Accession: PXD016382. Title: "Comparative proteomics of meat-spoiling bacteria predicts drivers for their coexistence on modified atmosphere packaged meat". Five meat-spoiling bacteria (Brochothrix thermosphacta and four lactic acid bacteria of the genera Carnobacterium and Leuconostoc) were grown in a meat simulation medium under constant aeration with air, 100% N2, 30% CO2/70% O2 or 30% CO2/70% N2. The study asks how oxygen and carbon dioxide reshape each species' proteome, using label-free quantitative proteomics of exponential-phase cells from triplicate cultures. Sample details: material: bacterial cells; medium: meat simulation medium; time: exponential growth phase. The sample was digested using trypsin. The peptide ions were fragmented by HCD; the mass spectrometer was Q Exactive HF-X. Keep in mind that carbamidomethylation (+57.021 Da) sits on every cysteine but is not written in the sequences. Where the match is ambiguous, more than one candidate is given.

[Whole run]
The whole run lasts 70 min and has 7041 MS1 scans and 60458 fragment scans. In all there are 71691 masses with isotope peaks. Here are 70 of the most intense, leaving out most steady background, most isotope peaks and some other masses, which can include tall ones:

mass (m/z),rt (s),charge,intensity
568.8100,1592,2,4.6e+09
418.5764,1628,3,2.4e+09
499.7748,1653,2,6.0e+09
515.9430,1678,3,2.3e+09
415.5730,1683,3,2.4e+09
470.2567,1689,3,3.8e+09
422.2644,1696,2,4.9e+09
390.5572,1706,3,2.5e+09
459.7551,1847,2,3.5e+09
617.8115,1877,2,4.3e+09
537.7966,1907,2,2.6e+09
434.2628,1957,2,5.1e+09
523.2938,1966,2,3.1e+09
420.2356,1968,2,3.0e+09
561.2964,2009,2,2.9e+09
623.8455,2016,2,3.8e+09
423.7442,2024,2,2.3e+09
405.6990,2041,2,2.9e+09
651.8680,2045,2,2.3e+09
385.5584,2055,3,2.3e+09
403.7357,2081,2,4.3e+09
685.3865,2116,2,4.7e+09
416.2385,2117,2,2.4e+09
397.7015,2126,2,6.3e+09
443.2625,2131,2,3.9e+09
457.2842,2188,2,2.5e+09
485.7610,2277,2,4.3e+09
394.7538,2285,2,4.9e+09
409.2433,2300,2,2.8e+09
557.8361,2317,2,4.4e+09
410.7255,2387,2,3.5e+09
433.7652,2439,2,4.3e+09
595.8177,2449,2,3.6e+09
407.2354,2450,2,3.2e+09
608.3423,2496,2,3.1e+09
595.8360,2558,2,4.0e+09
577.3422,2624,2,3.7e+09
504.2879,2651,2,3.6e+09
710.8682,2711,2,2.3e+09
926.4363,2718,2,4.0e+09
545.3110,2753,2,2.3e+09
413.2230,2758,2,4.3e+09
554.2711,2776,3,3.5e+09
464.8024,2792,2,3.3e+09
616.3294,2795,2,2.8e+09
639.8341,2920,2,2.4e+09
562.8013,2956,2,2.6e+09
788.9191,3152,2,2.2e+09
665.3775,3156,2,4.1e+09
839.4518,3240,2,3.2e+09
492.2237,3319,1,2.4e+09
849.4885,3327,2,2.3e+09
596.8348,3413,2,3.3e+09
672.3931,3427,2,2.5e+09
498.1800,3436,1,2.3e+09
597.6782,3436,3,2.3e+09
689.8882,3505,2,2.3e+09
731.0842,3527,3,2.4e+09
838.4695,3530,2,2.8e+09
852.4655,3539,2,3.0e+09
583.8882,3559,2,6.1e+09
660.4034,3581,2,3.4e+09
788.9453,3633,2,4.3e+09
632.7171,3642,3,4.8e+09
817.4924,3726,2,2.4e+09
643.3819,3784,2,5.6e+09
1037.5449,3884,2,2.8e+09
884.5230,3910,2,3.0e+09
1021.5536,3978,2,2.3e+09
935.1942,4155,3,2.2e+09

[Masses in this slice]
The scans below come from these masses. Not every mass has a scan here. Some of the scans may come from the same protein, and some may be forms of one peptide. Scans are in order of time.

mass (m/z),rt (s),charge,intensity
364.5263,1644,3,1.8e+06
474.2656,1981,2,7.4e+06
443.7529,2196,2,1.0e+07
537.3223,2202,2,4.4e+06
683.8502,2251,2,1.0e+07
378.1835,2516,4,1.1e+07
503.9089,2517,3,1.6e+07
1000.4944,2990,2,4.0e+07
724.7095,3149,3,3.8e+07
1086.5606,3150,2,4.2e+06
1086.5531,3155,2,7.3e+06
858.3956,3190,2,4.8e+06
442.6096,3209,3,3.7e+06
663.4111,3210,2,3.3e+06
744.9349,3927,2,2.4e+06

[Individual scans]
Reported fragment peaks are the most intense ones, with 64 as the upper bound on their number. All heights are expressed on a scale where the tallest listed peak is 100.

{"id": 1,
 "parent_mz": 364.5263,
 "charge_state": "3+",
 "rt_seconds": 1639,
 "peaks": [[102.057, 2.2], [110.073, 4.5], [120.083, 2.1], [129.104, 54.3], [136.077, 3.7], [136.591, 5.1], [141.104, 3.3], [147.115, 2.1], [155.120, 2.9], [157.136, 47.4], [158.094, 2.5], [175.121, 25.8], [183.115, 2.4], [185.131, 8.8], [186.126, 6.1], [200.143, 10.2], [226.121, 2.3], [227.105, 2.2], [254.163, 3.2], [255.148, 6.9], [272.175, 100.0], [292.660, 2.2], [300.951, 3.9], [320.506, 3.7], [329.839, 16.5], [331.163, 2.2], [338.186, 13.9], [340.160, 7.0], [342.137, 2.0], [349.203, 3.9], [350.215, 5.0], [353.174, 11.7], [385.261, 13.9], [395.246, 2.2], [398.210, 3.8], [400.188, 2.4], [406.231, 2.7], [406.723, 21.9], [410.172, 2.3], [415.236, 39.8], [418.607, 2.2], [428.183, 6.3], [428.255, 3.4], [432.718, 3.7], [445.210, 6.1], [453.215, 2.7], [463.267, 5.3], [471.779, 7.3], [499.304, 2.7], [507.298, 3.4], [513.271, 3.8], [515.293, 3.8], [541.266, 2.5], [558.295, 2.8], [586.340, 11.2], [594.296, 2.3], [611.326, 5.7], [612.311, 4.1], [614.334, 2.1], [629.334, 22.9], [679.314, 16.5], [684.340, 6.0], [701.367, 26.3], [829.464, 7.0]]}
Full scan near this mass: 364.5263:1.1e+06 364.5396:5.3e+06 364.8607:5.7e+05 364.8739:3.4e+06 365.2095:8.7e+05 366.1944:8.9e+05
Candidate peptides:
* NIGKPEDYR [fairly confident]
Protein: Uncharacterized protein (BTBSAS_20164, A0A2X0QBU2)
Assigned peaks:
- 175.121: y_1
- 679.314: y_5
- 338.186: y_2
- 200.143: a_2
- 340.160: y_5(2+)
- 136.077: imm Y
- 432.718: y_7(2+)
- 453.215: y_3
- 158.094: y_1-NH3
- 395.246: b_4-H2O
- 102.057: imm E

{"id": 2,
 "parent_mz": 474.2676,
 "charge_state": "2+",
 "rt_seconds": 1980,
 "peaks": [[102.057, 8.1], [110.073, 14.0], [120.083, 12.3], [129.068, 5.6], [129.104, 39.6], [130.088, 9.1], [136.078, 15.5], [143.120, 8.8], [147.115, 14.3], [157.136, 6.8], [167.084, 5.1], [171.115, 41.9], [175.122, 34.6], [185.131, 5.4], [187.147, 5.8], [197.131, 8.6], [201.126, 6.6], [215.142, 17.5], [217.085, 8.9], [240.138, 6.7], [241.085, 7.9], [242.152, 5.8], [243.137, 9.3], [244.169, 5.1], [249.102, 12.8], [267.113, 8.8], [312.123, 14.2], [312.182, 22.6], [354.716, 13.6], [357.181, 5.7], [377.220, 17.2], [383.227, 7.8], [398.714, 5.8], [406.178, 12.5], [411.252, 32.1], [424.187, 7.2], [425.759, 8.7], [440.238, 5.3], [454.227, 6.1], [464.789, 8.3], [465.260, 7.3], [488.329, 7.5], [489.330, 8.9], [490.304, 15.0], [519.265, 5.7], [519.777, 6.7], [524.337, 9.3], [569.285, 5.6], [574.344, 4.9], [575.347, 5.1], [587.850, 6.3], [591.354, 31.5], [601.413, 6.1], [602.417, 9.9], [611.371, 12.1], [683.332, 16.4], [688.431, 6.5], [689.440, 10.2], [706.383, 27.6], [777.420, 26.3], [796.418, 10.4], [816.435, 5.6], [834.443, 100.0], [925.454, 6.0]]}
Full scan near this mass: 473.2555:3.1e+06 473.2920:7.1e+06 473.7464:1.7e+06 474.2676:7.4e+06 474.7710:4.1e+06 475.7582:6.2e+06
Candidate peptides:
* IGADTITTR [confident]
Protein: DNA-binding response regulator (BTBSAS_50119, A0A1D2KM62)
Assigned peaks:
- 834.443: y_8
- 171.115: b_2
- 175.122: y_1
- 591.354: y_5
- 706.383: y_6
- 777.420: y_7
- 377.220: y_3
- 490.304: y_4
- 143.120: a_2
- 465.260: parent-H2O(2+)
- 242.152: b_3
- 357.181: b_4
- 816.435: y_8-H2O

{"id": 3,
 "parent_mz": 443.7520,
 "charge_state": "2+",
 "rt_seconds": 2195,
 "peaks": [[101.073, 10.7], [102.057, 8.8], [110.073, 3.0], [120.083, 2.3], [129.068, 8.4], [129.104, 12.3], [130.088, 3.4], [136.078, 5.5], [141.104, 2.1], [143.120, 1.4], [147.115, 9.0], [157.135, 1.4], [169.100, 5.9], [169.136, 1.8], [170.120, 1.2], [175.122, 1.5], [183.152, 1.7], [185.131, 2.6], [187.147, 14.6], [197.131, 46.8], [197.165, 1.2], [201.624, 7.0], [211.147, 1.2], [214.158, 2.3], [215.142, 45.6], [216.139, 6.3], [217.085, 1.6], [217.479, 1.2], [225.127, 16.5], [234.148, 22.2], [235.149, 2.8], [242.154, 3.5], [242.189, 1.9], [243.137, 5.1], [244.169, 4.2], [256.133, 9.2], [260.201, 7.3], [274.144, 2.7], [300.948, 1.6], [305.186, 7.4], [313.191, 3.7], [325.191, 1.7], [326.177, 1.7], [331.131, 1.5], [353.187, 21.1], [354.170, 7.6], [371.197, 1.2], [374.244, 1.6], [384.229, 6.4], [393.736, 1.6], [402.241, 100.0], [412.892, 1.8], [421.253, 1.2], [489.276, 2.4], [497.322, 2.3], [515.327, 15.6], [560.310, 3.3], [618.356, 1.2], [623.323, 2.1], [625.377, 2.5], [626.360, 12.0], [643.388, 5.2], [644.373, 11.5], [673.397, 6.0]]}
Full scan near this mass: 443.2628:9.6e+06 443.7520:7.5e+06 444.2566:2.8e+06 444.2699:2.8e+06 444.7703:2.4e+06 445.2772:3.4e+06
Candidate peptides:
* EIEIPASK [confident]
Protein: DNA-binding protein HU (KII88_07705, A0AB35G0M5, Leuconostoc gelidum)
Assigned peaks:
- 402.241: y_4
- 215.142: a_2
- 234.148: y_2
- 225.127: b_2-H2O
- 515.327: y_5
- 129.104: y_1-H2O
- 626.360: y_6-H2O
- 644.373: y_6
- 256.133: internal-PAS
- 147.115: y_1
- 102.057: a_1
- 354.170: b_3-H2O
- 305.186: y_3
- 201.624: y_4(2+)
- 384.229: y_4-H2O
- 216.139: y_2-H2O
- 169.100: internal-PA
- 243.137: b_2
- 130.088: y_1-NH3
- 141.104: internal-PA-CO
- 183.152: internal-IP-CO
- 211.147: internal-IP

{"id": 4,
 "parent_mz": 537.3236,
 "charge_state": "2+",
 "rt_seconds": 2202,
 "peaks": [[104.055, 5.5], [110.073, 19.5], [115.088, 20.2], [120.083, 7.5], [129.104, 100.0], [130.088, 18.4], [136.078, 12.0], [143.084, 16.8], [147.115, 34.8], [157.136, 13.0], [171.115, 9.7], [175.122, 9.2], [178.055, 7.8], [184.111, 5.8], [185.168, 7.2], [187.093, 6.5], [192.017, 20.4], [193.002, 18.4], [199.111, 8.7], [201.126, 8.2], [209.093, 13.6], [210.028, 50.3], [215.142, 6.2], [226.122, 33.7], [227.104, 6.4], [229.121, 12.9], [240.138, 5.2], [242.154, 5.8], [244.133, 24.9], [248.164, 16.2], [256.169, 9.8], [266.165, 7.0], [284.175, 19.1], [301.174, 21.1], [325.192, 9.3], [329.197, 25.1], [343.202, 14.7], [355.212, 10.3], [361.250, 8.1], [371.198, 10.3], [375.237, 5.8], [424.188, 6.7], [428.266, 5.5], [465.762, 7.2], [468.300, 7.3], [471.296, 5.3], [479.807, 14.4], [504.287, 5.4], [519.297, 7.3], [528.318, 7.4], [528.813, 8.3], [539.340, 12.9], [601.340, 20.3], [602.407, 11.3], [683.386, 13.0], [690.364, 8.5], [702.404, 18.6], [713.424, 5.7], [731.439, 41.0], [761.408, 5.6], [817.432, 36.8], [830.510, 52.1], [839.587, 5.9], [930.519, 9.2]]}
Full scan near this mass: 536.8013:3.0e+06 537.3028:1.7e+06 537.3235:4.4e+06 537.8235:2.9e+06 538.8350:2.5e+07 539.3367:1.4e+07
Candidate peptides:
* DKVELQLTK [confident]
Protein: DNA-binding response regulator (BTBSAS_50119, A0A1D2KM62)
Assigned peaks:
- 129.104: y_1-H2O
- 830.510: y_7
- 731.439: y_6
- 147.115: y_1
- 226.122: b_2-H2O
- 244.133: b_2
- 130.088: y_1-NH3
- 248.164: y_2
- 343.202: b_3
- 479.807: y_8(2+)
- 371.198: internal-ELQ
- 325.192: b_3-H2O
- 528.813: parent-NH3(2+)
- 361.250: y_3
- 528.318: parent-H2O(2+)
- 227.104: b_2-NH3
- 713.424: y_6-H2O
- 471.296: y_4-H2O

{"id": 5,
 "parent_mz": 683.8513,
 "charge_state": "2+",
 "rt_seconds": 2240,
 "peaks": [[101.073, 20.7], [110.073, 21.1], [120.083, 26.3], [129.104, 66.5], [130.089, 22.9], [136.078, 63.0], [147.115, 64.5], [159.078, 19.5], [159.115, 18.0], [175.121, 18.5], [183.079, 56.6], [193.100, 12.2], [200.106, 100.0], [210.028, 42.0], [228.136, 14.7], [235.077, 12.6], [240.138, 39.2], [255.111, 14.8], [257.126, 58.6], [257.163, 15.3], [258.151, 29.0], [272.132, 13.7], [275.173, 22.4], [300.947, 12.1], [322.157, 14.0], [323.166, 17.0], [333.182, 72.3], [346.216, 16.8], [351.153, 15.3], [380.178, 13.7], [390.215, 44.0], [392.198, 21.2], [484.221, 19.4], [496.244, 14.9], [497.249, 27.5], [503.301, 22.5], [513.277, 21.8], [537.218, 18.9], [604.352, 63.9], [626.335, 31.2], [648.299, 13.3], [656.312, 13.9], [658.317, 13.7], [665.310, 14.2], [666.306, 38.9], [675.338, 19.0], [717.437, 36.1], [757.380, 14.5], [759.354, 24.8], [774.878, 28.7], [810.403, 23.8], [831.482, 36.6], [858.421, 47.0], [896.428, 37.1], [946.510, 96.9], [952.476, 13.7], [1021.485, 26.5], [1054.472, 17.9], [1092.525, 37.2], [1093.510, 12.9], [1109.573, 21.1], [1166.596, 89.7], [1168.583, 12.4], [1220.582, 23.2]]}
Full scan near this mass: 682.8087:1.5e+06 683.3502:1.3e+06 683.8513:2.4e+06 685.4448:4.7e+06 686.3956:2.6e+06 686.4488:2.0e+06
Candidate peptides:
* DRPDFQVYAQK [confident]
Protein: Uncharacterized protein (BTBSAS_20164, A0A2X0QBU2)
Assigned peaks:
- 129.104: y_1-H2O
- 147.115: y_1
- 136.078: imm Y
- 858.421: b_7
- 1092.525: b_9
- 626.335: y_10(2+)
- 258.151: y_2-NH3
- 1021.485: b_8
- 120.083: imm F
- 759.354: b_6
- 1220.582: b_10
- 130.089: y_1-NH3
- 275.173: y_2
- 101.073: imm Q
- 484.221: b_4
- 675.338: parent-NH3(2+)
- 346.216: y_3
- 257.163: y_2-H2O
- 255.111: b_2-NH3
- 380.178: b_6(2+)
Apparently also in the isolation window: AQGYNNITITNR [z=2] - y_1 175.121, b_2 200.106, b_3 257.126, y_3 390.215, y_4 503.301, y_5 604.352, y_6 717.437, y_7 831.482

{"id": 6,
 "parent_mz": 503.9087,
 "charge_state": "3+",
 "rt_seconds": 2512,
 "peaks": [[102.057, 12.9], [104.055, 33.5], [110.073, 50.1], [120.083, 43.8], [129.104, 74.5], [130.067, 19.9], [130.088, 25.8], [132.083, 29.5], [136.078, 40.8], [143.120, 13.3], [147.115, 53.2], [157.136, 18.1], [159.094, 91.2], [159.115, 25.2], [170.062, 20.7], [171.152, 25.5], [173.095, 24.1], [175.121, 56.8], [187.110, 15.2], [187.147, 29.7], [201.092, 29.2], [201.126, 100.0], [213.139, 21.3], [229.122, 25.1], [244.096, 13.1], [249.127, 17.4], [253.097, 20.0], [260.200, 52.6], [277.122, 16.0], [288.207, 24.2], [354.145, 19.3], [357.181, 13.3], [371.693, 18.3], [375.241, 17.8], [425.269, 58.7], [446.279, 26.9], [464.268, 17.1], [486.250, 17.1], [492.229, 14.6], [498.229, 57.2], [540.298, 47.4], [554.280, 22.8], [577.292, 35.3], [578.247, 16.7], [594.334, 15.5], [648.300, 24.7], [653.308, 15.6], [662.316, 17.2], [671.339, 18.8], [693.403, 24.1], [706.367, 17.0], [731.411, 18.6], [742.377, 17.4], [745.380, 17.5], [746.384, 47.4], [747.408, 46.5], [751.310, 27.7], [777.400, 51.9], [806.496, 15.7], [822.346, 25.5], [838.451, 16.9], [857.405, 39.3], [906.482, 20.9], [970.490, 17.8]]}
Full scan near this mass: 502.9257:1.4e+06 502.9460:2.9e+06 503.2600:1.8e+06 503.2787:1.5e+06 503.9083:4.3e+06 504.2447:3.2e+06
Candidate peptides:
* WTDHIDAMDHLR [confident]
Protein: Protein translocase subunit SecA (secA, A0A1D2LTI2)
Assigned peaks:
- 159.094: imm W
- 425.269: y_3
- 498.229: parent-NH3(3+)
- 175.121: y_1
- 110.073: imm H
- 540.298: y_4
- 857.405: y_7
- 104.055: imm M
- 288.207: y_2
- 554.280: y_9(2+)
- 213.139: y_3(2+)
- 354.145: internal-TDH
- 671.339: y_5
- 371.693: y_6(2+)
- 970.490: y_8
- 742.377: y_6
- 662.316: y_11(2+)
- 653.308: b_5

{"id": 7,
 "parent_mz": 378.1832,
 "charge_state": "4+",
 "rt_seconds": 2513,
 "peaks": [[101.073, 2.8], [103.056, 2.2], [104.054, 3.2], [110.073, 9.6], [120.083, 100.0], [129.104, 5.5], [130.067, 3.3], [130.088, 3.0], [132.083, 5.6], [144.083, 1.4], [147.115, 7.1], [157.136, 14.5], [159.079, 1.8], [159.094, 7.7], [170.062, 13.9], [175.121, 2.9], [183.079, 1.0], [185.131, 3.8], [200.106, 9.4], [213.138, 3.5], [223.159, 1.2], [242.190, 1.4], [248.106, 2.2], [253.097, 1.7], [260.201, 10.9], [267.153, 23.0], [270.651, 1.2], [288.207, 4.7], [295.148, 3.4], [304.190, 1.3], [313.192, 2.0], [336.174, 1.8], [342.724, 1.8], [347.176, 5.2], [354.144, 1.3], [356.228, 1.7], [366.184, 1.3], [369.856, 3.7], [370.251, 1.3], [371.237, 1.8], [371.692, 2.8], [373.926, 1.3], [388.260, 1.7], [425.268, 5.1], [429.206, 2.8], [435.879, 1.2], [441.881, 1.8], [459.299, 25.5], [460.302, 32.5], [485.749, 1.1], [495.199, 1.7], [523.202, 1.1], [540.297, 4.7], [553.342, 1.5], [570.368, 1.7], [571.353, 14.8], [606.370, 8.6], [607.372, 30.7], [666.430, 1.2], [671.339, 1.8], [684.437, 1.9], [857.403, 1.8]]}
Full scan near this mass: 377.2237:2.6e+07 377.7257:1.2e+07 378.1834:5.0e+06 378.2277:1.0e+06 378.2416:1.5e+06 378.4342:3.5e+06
Same neutral mass as scan 6, at another charge and at about the same time. Shared peaks include scan 6's y_1, y_2, y_3, y_3(2+), y_4, y_5, y_6(2+) and y_7.
Candidate peptides:
* WTDHIDAMDHLR [fairly confident]
Protein: Protein translocase subunit SecA (secA, A0A1D2LTI2)
Assigned peaks:
- 110.073: imm H
- 159.094: imm W
- 425.268: y_3
- 540.297: y_4
- 288.207: y_2
- 369.856: y_9(3+)
- 213.138: y_3(2+)
- 104.054: imm M
- 175.121: y_1
- 429.206: y_7(2+)
- 371.692: y_6(2+)
- 671.339: y_5
- 857.403: y_7
- 441.881: y_11(3+)
- 336.174: y_5(2+)
- 373.926: parent-NH3(4+)
- 270.651: y_4(2+)
- 485.749: y_8(2+)

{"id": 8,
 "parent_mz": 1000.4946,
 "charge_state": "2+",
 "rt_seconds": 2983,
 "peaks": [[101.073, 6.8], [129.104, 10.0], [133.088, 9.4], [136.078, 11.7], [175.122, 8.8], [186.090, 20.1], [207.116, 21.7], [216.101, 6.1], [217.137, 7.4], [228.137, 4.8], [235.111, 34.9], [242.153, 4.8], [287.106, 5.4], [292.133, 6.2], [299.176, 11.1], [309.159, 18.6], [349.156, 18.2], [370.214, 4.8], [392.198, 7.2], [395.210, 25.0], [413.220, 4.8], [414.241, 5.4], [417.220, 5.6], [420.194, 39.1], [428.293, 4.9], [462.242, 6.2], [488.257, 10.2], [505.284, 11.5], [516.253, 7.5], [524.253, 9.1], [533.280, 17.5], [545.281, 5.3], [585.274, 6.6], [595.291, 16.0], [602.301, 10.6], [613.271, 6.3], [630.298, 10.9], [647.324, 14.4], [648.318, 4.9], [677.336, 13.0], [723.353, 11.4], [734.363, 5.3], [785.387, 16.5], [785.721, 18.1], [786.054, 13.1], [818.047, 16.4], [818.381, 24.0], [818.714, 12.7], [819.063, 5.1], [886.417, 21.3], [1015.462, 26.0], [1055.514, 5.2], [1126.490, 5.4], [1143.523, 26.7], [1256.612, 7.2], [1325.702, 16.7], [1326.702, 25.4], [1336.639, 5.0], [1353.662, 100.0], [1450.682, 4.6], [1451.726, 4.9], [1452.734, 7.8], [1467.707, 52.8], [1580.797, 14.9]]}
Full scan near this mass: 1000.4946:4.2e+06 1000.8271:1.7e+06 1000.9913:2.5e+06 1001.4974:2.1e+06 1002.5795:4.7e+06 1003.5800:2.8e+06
Candidate peptides:
* AYGQINPLQEYQAEGYR [confident]
Protein: Protein translocase subunit SecA (secA, A0A1D2LTI2)
Assigned peaks:
- 1353.662: y_11
- 1467.707: y_12
- 420.194: b_4
- 235.111: b_2
- 1143.523: y_9
- 1015.462: y_8
- 395.210: y_3
- 207.116: a_2
- 886.417: y_7
- 186.090: internal-GQ
- 349.156: internal-YGQ
- 533.280: b_5
- 595.291: y_5
- 1580.797: y_13
- 647.324: b_6
- 677.336: y_11(2+)
- 136.078: imm Y
- 505.284: a_5
- 723.353: y_6
- 299.176: internal-GQI
- 630.298: b_6-NH3
- 524.253: y_4
- 175.122: y_1
- 516.253: b_5-NH3
- 1256.612: y_10
- 392.198: a_4
- 101.073: imm Q
- 292.133: b_3
- 462.242: internal-YGQI
- 1126.490: y_9-NH3
- 734.363: y_12(2+)
- 1336.639: y_11-NH3
- 413.220: internal-GQIN
- 242.153: internal-QI
- 228.137: internal-IN
- 1450.682: y_12-NH3

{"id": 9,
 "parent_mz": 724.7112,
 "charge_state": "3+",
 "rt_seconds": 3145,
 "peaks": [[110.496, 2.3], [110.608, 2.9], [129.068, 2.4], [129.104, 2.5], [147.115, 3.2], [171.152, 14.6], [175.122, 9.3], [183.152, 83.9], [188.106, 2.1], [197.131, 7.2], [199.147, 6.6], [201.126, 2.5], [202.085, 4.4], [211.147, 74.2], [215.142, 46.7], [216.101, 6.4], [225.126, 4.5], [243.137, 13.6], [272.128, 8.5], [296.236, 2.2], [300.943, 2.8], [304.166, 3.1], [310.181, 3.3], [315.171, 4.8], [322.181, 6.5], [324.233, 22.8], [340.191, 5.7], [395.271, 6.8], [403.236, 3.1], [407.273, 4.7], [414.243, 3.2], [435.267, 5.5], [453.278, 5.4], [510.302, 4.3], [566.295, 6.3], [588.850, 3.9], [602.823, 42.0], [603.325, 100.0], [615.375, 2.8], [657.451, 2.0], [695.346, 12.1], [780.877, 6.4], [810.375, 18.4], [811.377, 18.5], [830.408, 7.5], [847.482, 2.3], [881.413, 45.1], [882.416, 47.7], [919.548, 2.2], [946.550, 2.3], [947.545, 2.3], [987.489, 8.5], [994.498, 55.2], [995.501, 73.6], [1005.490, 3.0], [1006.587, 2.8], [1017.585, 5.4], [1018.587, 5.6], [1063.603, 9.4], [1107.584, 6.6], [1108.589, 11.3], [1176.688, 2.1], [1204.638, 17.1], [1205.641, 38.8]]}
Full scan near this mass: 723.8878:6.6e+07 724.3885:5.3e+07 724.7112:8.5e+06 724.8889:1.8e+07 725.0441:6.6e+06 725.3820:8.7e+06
Candidate peptides:
* VVSNLVADYTSGLEREEYK [fairly confident]
Protein: Protein translocase subunit SecA (secA, A0A1D2LTI2)
Assigned peaks:
- 171.152: a_2
- 987.489: y_17(2+)
- 830.408: y_14(2+)
- 199.147: b_2
- 780.877: y_13(2+)
- 310.181: y_2
- 147.115: y_1
- 129.104: y_1-H2O
Apparently also in the isolation window: EIPIIADEYVER [z=2] - y_1 175.122, b_2 243.137, y_2 304.166, b_3 340.191, y_3 403.236, b_4 453.278, y_5 695.346, y_6 810.375, y_7 881.413, y_8 994.498, y_9 1107.584, y_10 1204.638

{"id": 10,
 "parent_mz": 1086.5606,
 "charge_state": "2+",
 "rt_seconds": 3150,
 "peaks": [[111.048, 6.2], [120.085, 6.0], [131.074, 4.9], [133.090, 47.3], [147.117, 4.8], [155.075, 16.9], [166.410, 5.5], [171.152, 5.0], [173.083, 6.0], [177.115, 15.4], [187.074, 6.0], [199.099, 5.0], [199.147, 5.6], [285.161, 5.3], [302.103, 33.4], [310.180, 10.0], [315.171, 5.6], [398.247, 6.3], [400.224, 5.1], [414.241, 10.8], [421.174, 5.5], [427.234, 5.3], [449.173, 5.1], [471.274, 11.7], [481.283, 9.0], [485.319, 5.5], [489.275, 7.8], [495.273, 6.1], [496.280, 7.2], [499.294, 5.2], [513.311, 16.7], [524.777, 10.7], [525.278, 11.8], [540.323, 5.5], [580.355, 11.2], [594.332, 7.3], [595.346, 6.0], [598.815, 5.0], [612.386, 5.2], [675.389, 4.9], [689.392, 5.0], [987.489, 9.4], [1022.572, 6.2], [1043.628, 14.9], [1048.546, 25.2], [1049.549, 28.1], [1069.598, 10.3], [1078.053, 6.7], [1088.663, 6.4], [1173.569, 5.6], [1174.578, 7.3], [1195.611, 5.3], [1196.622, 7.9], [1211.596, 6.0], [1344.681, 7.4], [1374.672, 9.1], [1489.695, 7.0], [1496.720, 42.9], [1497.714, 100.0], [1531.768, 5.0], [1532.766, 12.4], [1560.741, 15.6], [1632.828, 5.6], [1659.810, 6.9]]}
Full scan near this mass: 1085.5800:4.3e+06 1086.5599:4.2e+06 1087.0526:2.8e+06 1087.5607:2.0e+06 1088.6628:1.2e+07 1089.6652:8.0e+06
Same neutral mass as scan 9, in a different charge state and at about the same time. Recurring here: scan 9's b_2, y_1, y_2 and y_17(2+).
Candidate peptides:
* VVSNLVADYTSGLEREEYK [fairly confident]
Protein: Protein translocase subunit SecA (secA, A0A1D2LTI2)
Assigned peaks:
- 513.311: b_5
- 1560.741: y_13
- 310.180: y_2
- 987.489: y_17(2+)
- 1374.672: y_11
- 496.280: b_5-NH3
- 1489.695: y_12
- 1659.810: y_14
- 1078.053: parent-NH3(2+)
- 1211.596: y_10
- 199.147: b_2
- 612.386: b_6
- 400.224: b_4
- 171.152: a_2
- 147.117: y_1

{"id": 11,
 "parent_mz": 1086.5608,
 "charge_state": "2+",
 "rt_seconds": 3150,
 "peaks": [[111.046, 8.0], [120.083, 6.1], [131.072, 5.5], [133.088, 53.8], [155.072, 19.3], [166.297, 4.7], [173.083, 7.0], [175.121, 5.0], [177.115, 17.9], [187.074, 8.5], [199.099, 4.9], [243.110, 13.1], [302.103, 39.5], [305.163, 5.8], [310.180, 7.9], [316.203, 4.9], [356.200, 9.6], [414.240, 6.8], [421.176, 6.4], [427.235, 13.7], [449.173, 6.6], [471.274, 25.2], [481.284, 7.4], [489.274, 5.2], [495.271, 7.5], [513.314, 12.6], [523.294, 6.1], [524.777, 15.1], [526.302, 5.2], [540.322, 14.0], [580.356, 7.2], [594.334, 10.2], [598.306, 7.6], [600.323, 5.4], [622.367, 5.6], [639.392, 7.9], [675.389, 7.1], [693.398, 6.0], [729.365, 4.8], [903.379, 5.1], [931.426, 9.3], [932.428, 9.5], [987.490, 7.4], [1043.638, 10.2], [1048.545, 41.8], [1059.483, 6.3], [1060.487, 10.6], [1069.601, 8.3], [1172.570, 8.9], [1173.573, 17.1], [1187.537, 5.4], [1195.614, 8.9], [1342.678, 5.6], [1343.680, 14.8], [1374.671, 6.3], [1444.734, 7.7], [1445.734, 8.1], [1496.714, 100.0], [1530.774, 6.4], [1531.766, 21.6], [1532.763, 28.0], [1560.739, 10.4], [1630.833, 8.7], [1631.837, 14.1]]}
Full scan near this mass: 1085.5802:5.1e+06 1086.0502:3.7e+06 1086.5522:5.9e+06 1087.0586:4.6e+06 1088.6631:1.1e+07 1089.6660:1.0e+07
The same precursor as scan 10 and at about the same time. The peaks in common include scan 10's y_2, y_11, y_13 and y_17(2+).
Candidate peptides:
* VVSNLVADYTSGLEREEYK [tentative]
Protein: Protein translocase subunit SecA (secA, A0A1D2LTI2), if the peptide is right
Assigned peaks:
- 1560.739: y_13
- 310.180: y_2
- 987.490: y_17(2+)
- 1374.671: y_11

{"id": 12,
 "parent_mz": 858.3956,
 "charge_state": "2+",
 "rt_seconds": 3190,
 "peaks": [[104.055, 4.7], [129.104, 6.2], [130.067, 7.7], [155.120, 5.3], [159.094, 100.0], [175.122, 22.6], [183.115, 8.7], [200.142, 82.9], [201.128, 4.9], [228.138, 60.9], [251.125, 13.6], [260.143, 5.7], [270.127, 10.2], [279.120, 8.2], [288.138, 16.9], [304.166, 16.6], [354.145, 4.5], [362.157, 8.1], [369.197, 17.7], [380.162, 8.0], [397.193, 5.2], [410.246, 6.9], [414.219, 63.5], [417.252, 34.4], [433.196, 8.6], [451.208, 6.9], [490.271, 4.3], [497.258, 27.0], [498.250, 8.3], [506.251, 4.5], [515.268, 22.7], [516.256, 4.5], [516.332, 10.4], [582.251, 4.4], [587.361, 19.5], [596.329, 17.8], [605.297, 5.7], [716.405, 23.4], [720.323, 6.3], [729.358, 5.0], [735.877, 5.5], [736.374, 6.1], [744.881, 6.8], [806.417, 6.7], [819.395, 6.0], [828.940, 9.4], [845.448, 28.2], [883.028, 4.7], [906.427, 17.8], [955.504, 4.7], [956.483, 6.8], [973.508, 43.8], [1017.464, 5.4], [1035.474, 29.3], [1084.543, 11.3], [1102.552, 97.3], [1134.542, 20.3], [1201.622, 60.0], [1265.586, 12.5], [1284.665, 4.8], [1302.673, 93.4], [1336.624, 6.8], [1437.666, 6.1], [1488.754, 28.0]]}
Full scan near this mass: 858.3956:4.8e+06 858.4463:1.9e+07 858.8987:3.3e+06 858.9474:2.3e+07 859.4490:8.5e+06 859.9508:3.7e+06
Candidate peptides:
* MFTAMVESVDDDVTR [confident]
Protein: Protein translocase subunit SecA (secA, A0A1D2LTI2)
Assigned peaks:
- 1035.474: y_9
- 175.122: y_1
- 1134.542: y_10
- 906.427: y_8
- 251.125: a_2
- 1265.586: y_11
- 433.196: b_4-H2O
- 279.120: b_2
- 362.157: b_3-H2O
- 451.208: b_4
- 1336.624: y_12
- 720.323: y_6
- 1437.666: y_13
- 819.395: y_7
- 605.297: y_5
- 1017.464: y_9-H2O
- 104.055: imm M
- 582.251: b_5
- 490.271: y_4
Apparently also in the isolation window: NLWTVEQEEAVIER [z=2] - b_2 228.138, y_2 304.166, b_3 414.219, y_3 417.252, b_4 515.268, y_5 587.361, y_6 716.405, y_7 845.448, y_8 973.508, y_9 1102.552, y_10 1201.622, y_11 1302.673, y_12 1488.754

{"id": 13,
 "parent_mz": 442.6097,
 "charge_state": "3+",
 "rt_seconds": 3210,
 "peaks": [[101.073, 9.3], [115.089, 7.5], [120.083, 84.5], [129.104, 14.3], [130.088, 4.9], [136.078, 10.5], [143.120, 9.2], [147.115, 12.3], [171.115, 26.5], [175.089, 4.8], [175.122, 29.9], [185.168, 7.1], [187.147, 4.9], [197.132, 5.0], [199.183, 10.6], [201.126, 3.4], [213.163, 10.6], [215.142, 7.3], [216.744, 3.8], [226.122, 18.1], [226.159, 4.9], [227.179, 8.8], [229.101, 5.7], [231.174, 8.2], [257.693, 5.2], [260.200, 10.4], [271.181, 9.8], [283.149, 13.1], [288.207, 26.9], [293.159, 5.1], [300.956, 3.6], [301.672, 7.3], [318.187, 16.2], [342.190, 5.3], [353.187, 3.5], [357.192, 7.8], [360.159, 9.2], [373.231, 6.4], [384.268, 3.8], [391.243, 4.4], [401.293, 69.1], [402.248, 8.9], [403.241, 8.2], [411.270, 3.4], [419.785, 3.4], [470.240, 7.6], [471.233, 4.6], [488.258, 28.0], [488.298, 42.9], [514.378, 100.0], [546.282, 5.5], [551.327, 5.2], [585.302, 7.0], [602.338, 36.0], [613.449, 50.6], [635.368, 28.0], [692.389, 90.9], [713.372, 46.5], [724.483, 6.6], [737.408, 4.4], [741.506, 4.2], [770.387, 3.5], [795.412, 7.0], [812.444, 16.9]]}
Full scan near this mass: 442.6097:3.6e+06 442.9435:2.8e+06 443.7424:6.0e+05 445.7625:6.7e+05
Candidate peptides:
* KPFDPQVLLLR [confident]
Protein: DNA-binding response regulator (BTBSAS_50119, A0A1D2KM62)
Assigned peaks:
- 514.378: y_4
- 120.083: imm F
- 401.293: y_3
- 613.449: y_5
- 713.372: b_6
- 175.122: y_1
- 488.258: b_4
- 288.207: y_2
- 226.122: internal-PQ
- 812.444: b_7
- 199.183: internal-LL-CO
- 213.163: internal-VL
- 271.181: y_2-NH3
- 101.073: imm Q
- 360.159: internal-PFD
- 227.179: internal-LL
- 357.192: b_6(2+)
- 185.168: internal-VL-CO
- 795.412: b_7-NH3
- 724.483: y_6-NH3
- 373.231: b_3
- 257.693: y_4(2+)
- 293.159: b_5(2+)
- 226.159: b_2
- 471.233: b_4-NH3
- 741.506: y_6
- 384.268: y_3-NH3
- 411.270: y_7-NH3(2+)
- 419.785: y_7(2+)

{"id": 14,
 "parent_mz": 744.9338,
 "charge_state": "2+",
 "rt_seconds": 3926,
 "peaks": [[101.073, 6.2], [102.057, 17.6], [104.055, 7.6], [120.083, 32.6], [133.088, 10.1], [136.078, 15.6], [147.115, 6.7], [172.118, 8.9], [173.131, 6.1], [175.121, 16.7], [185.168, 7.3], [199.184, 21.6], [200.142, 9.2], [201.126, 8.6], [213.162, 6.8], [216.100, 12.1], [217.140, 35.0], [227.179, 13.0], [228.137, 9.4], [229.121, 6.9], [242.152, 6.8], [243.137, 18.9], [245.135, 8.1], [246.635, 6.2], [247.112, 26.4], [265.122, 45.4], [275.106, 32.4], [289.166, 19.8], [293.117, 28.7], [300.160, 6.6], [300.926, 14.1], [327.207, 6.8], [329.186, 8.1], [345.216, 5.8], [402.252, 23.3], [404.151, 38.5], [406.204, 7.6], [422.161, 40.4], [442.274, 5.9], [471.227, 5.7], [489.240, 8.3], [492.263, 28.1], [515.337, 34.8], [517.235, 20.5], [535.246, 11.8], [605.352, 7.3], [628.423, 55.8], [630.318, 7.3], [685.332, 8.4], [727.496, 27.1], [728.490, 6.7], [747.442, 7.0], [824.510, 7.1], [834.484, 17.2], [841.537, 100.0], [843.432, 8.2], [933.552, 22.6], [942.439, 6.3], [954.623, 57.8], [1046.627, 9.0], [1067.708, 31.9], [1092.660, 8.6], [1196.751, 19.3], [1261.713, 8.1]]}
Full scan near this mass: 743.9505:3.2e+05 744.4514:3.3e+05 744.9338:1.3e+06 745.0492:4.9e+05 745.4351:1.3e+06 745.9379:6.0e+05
Candidate peptides:
* EYELLNVLLLNR [confident]
Protein: DNA-binding response regulator (BTBSAS_50119, A0A1D2KM62)
Assigned peaks:
- 841.537: y_7
- 954.623: y_8
- 628.423: y_5
- 265.122: a_2
- 422.161: b_3
- 404.151: b_3-H2O
- 515.337: y_4
- 275.106: b_2-H2O
- 1067.708: y_9
- 293.117: b_2
- 727.496: y_6
- 402.252: y_3
- 199.184: internal-LL-CO
- 517.235: b_4-H2O
- 289.166: y_2
- 1196.751: y_10
- 243.137: internal-EL
- 102.057: a_1
- 175.121: y_1
- 136.078: imm Y
- 227.179: internal-LL
- 535.246: b_4
- 228.137: internal-LN
- 200.142: internal-LN-CO
- 843.432: b_7-H2O
- 406.204: internal-YEL
- 185.168: internal-VL-CO
- 630.318: b_5-H2O
- 824.510: y_7-NH3
- 327.207: internal-LNV
- 213.162: internal-VL

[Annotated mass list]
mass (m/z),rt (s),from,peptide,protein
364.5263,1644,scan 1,NIGKPEDYR,Uncharacterized protein (A0A2X0QBU2)
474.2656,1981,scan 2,IGADTITTR,DNA-binding response regulator (A0A1D2KM62)
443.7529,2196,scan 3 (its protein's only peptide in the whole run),EIEIPASK,DNA-binding protein HU (A0AB35G0M5) (rests on one peptide)
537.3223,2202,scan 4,DKVELQLTK,DNA-binding response regulator (A0A1D2KM62)
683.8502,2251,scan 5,DRPDFQVYAQK,Uncharacterized protein (A0A2X0QBU2)
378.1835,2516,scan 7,WTDHIDAMDHLR,secA
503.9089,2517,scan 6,WTDHIDAMDHLR,secA
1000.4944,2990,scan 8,AYGQINPLQEYQAEGYR,secA
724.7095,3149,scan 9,VVSNLVADYTSGLEREEYK,secA
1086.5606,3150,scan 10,VVSNLVADYTSGLEREEYK,secA
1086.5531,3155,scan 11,VVSNLVADYTSGLEREEYK (uncertain),"secA, if the peptide is right"
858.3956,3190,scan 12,MFTAMVESVDDDVTR,secA
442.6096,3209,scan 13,KPFDPQVLLLR,DNA-binding response regulator (A0A1D2KM62)
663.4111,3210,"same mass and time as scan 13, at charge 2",KPFDPQVLLLR,DNA-binding response regulator (A0A1D2KM62)
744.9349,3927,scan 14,EYELLNVLLLNR,DNA-binding response regulator (A0A1D2KM62)

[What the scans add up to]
- Scans 1 and 5: 2 peptides of Uncharacterized protein (BTBSAS_20164, A0A2X0QBU2). These scans cover residues 79-87 and 235-245 of its 258 residues.
- Scans 2, 4, 13 and 14: 4 peptides of DNA-binding response regulator (BTBSAS_50119, A0A1D2KM62). These scans cover residues 100-110, 138-146, 148-159 and 195-203 of its 212 residues.
- Scans 6, 7, 8, 9, 10 and 12: 4 peptides of Protein translocase subunit SecA (secA, A0A1D2LTI2). These scans cover residues 633-651, 722-733 and 740-771 of its 836 residues. Scan 11 may belong here too.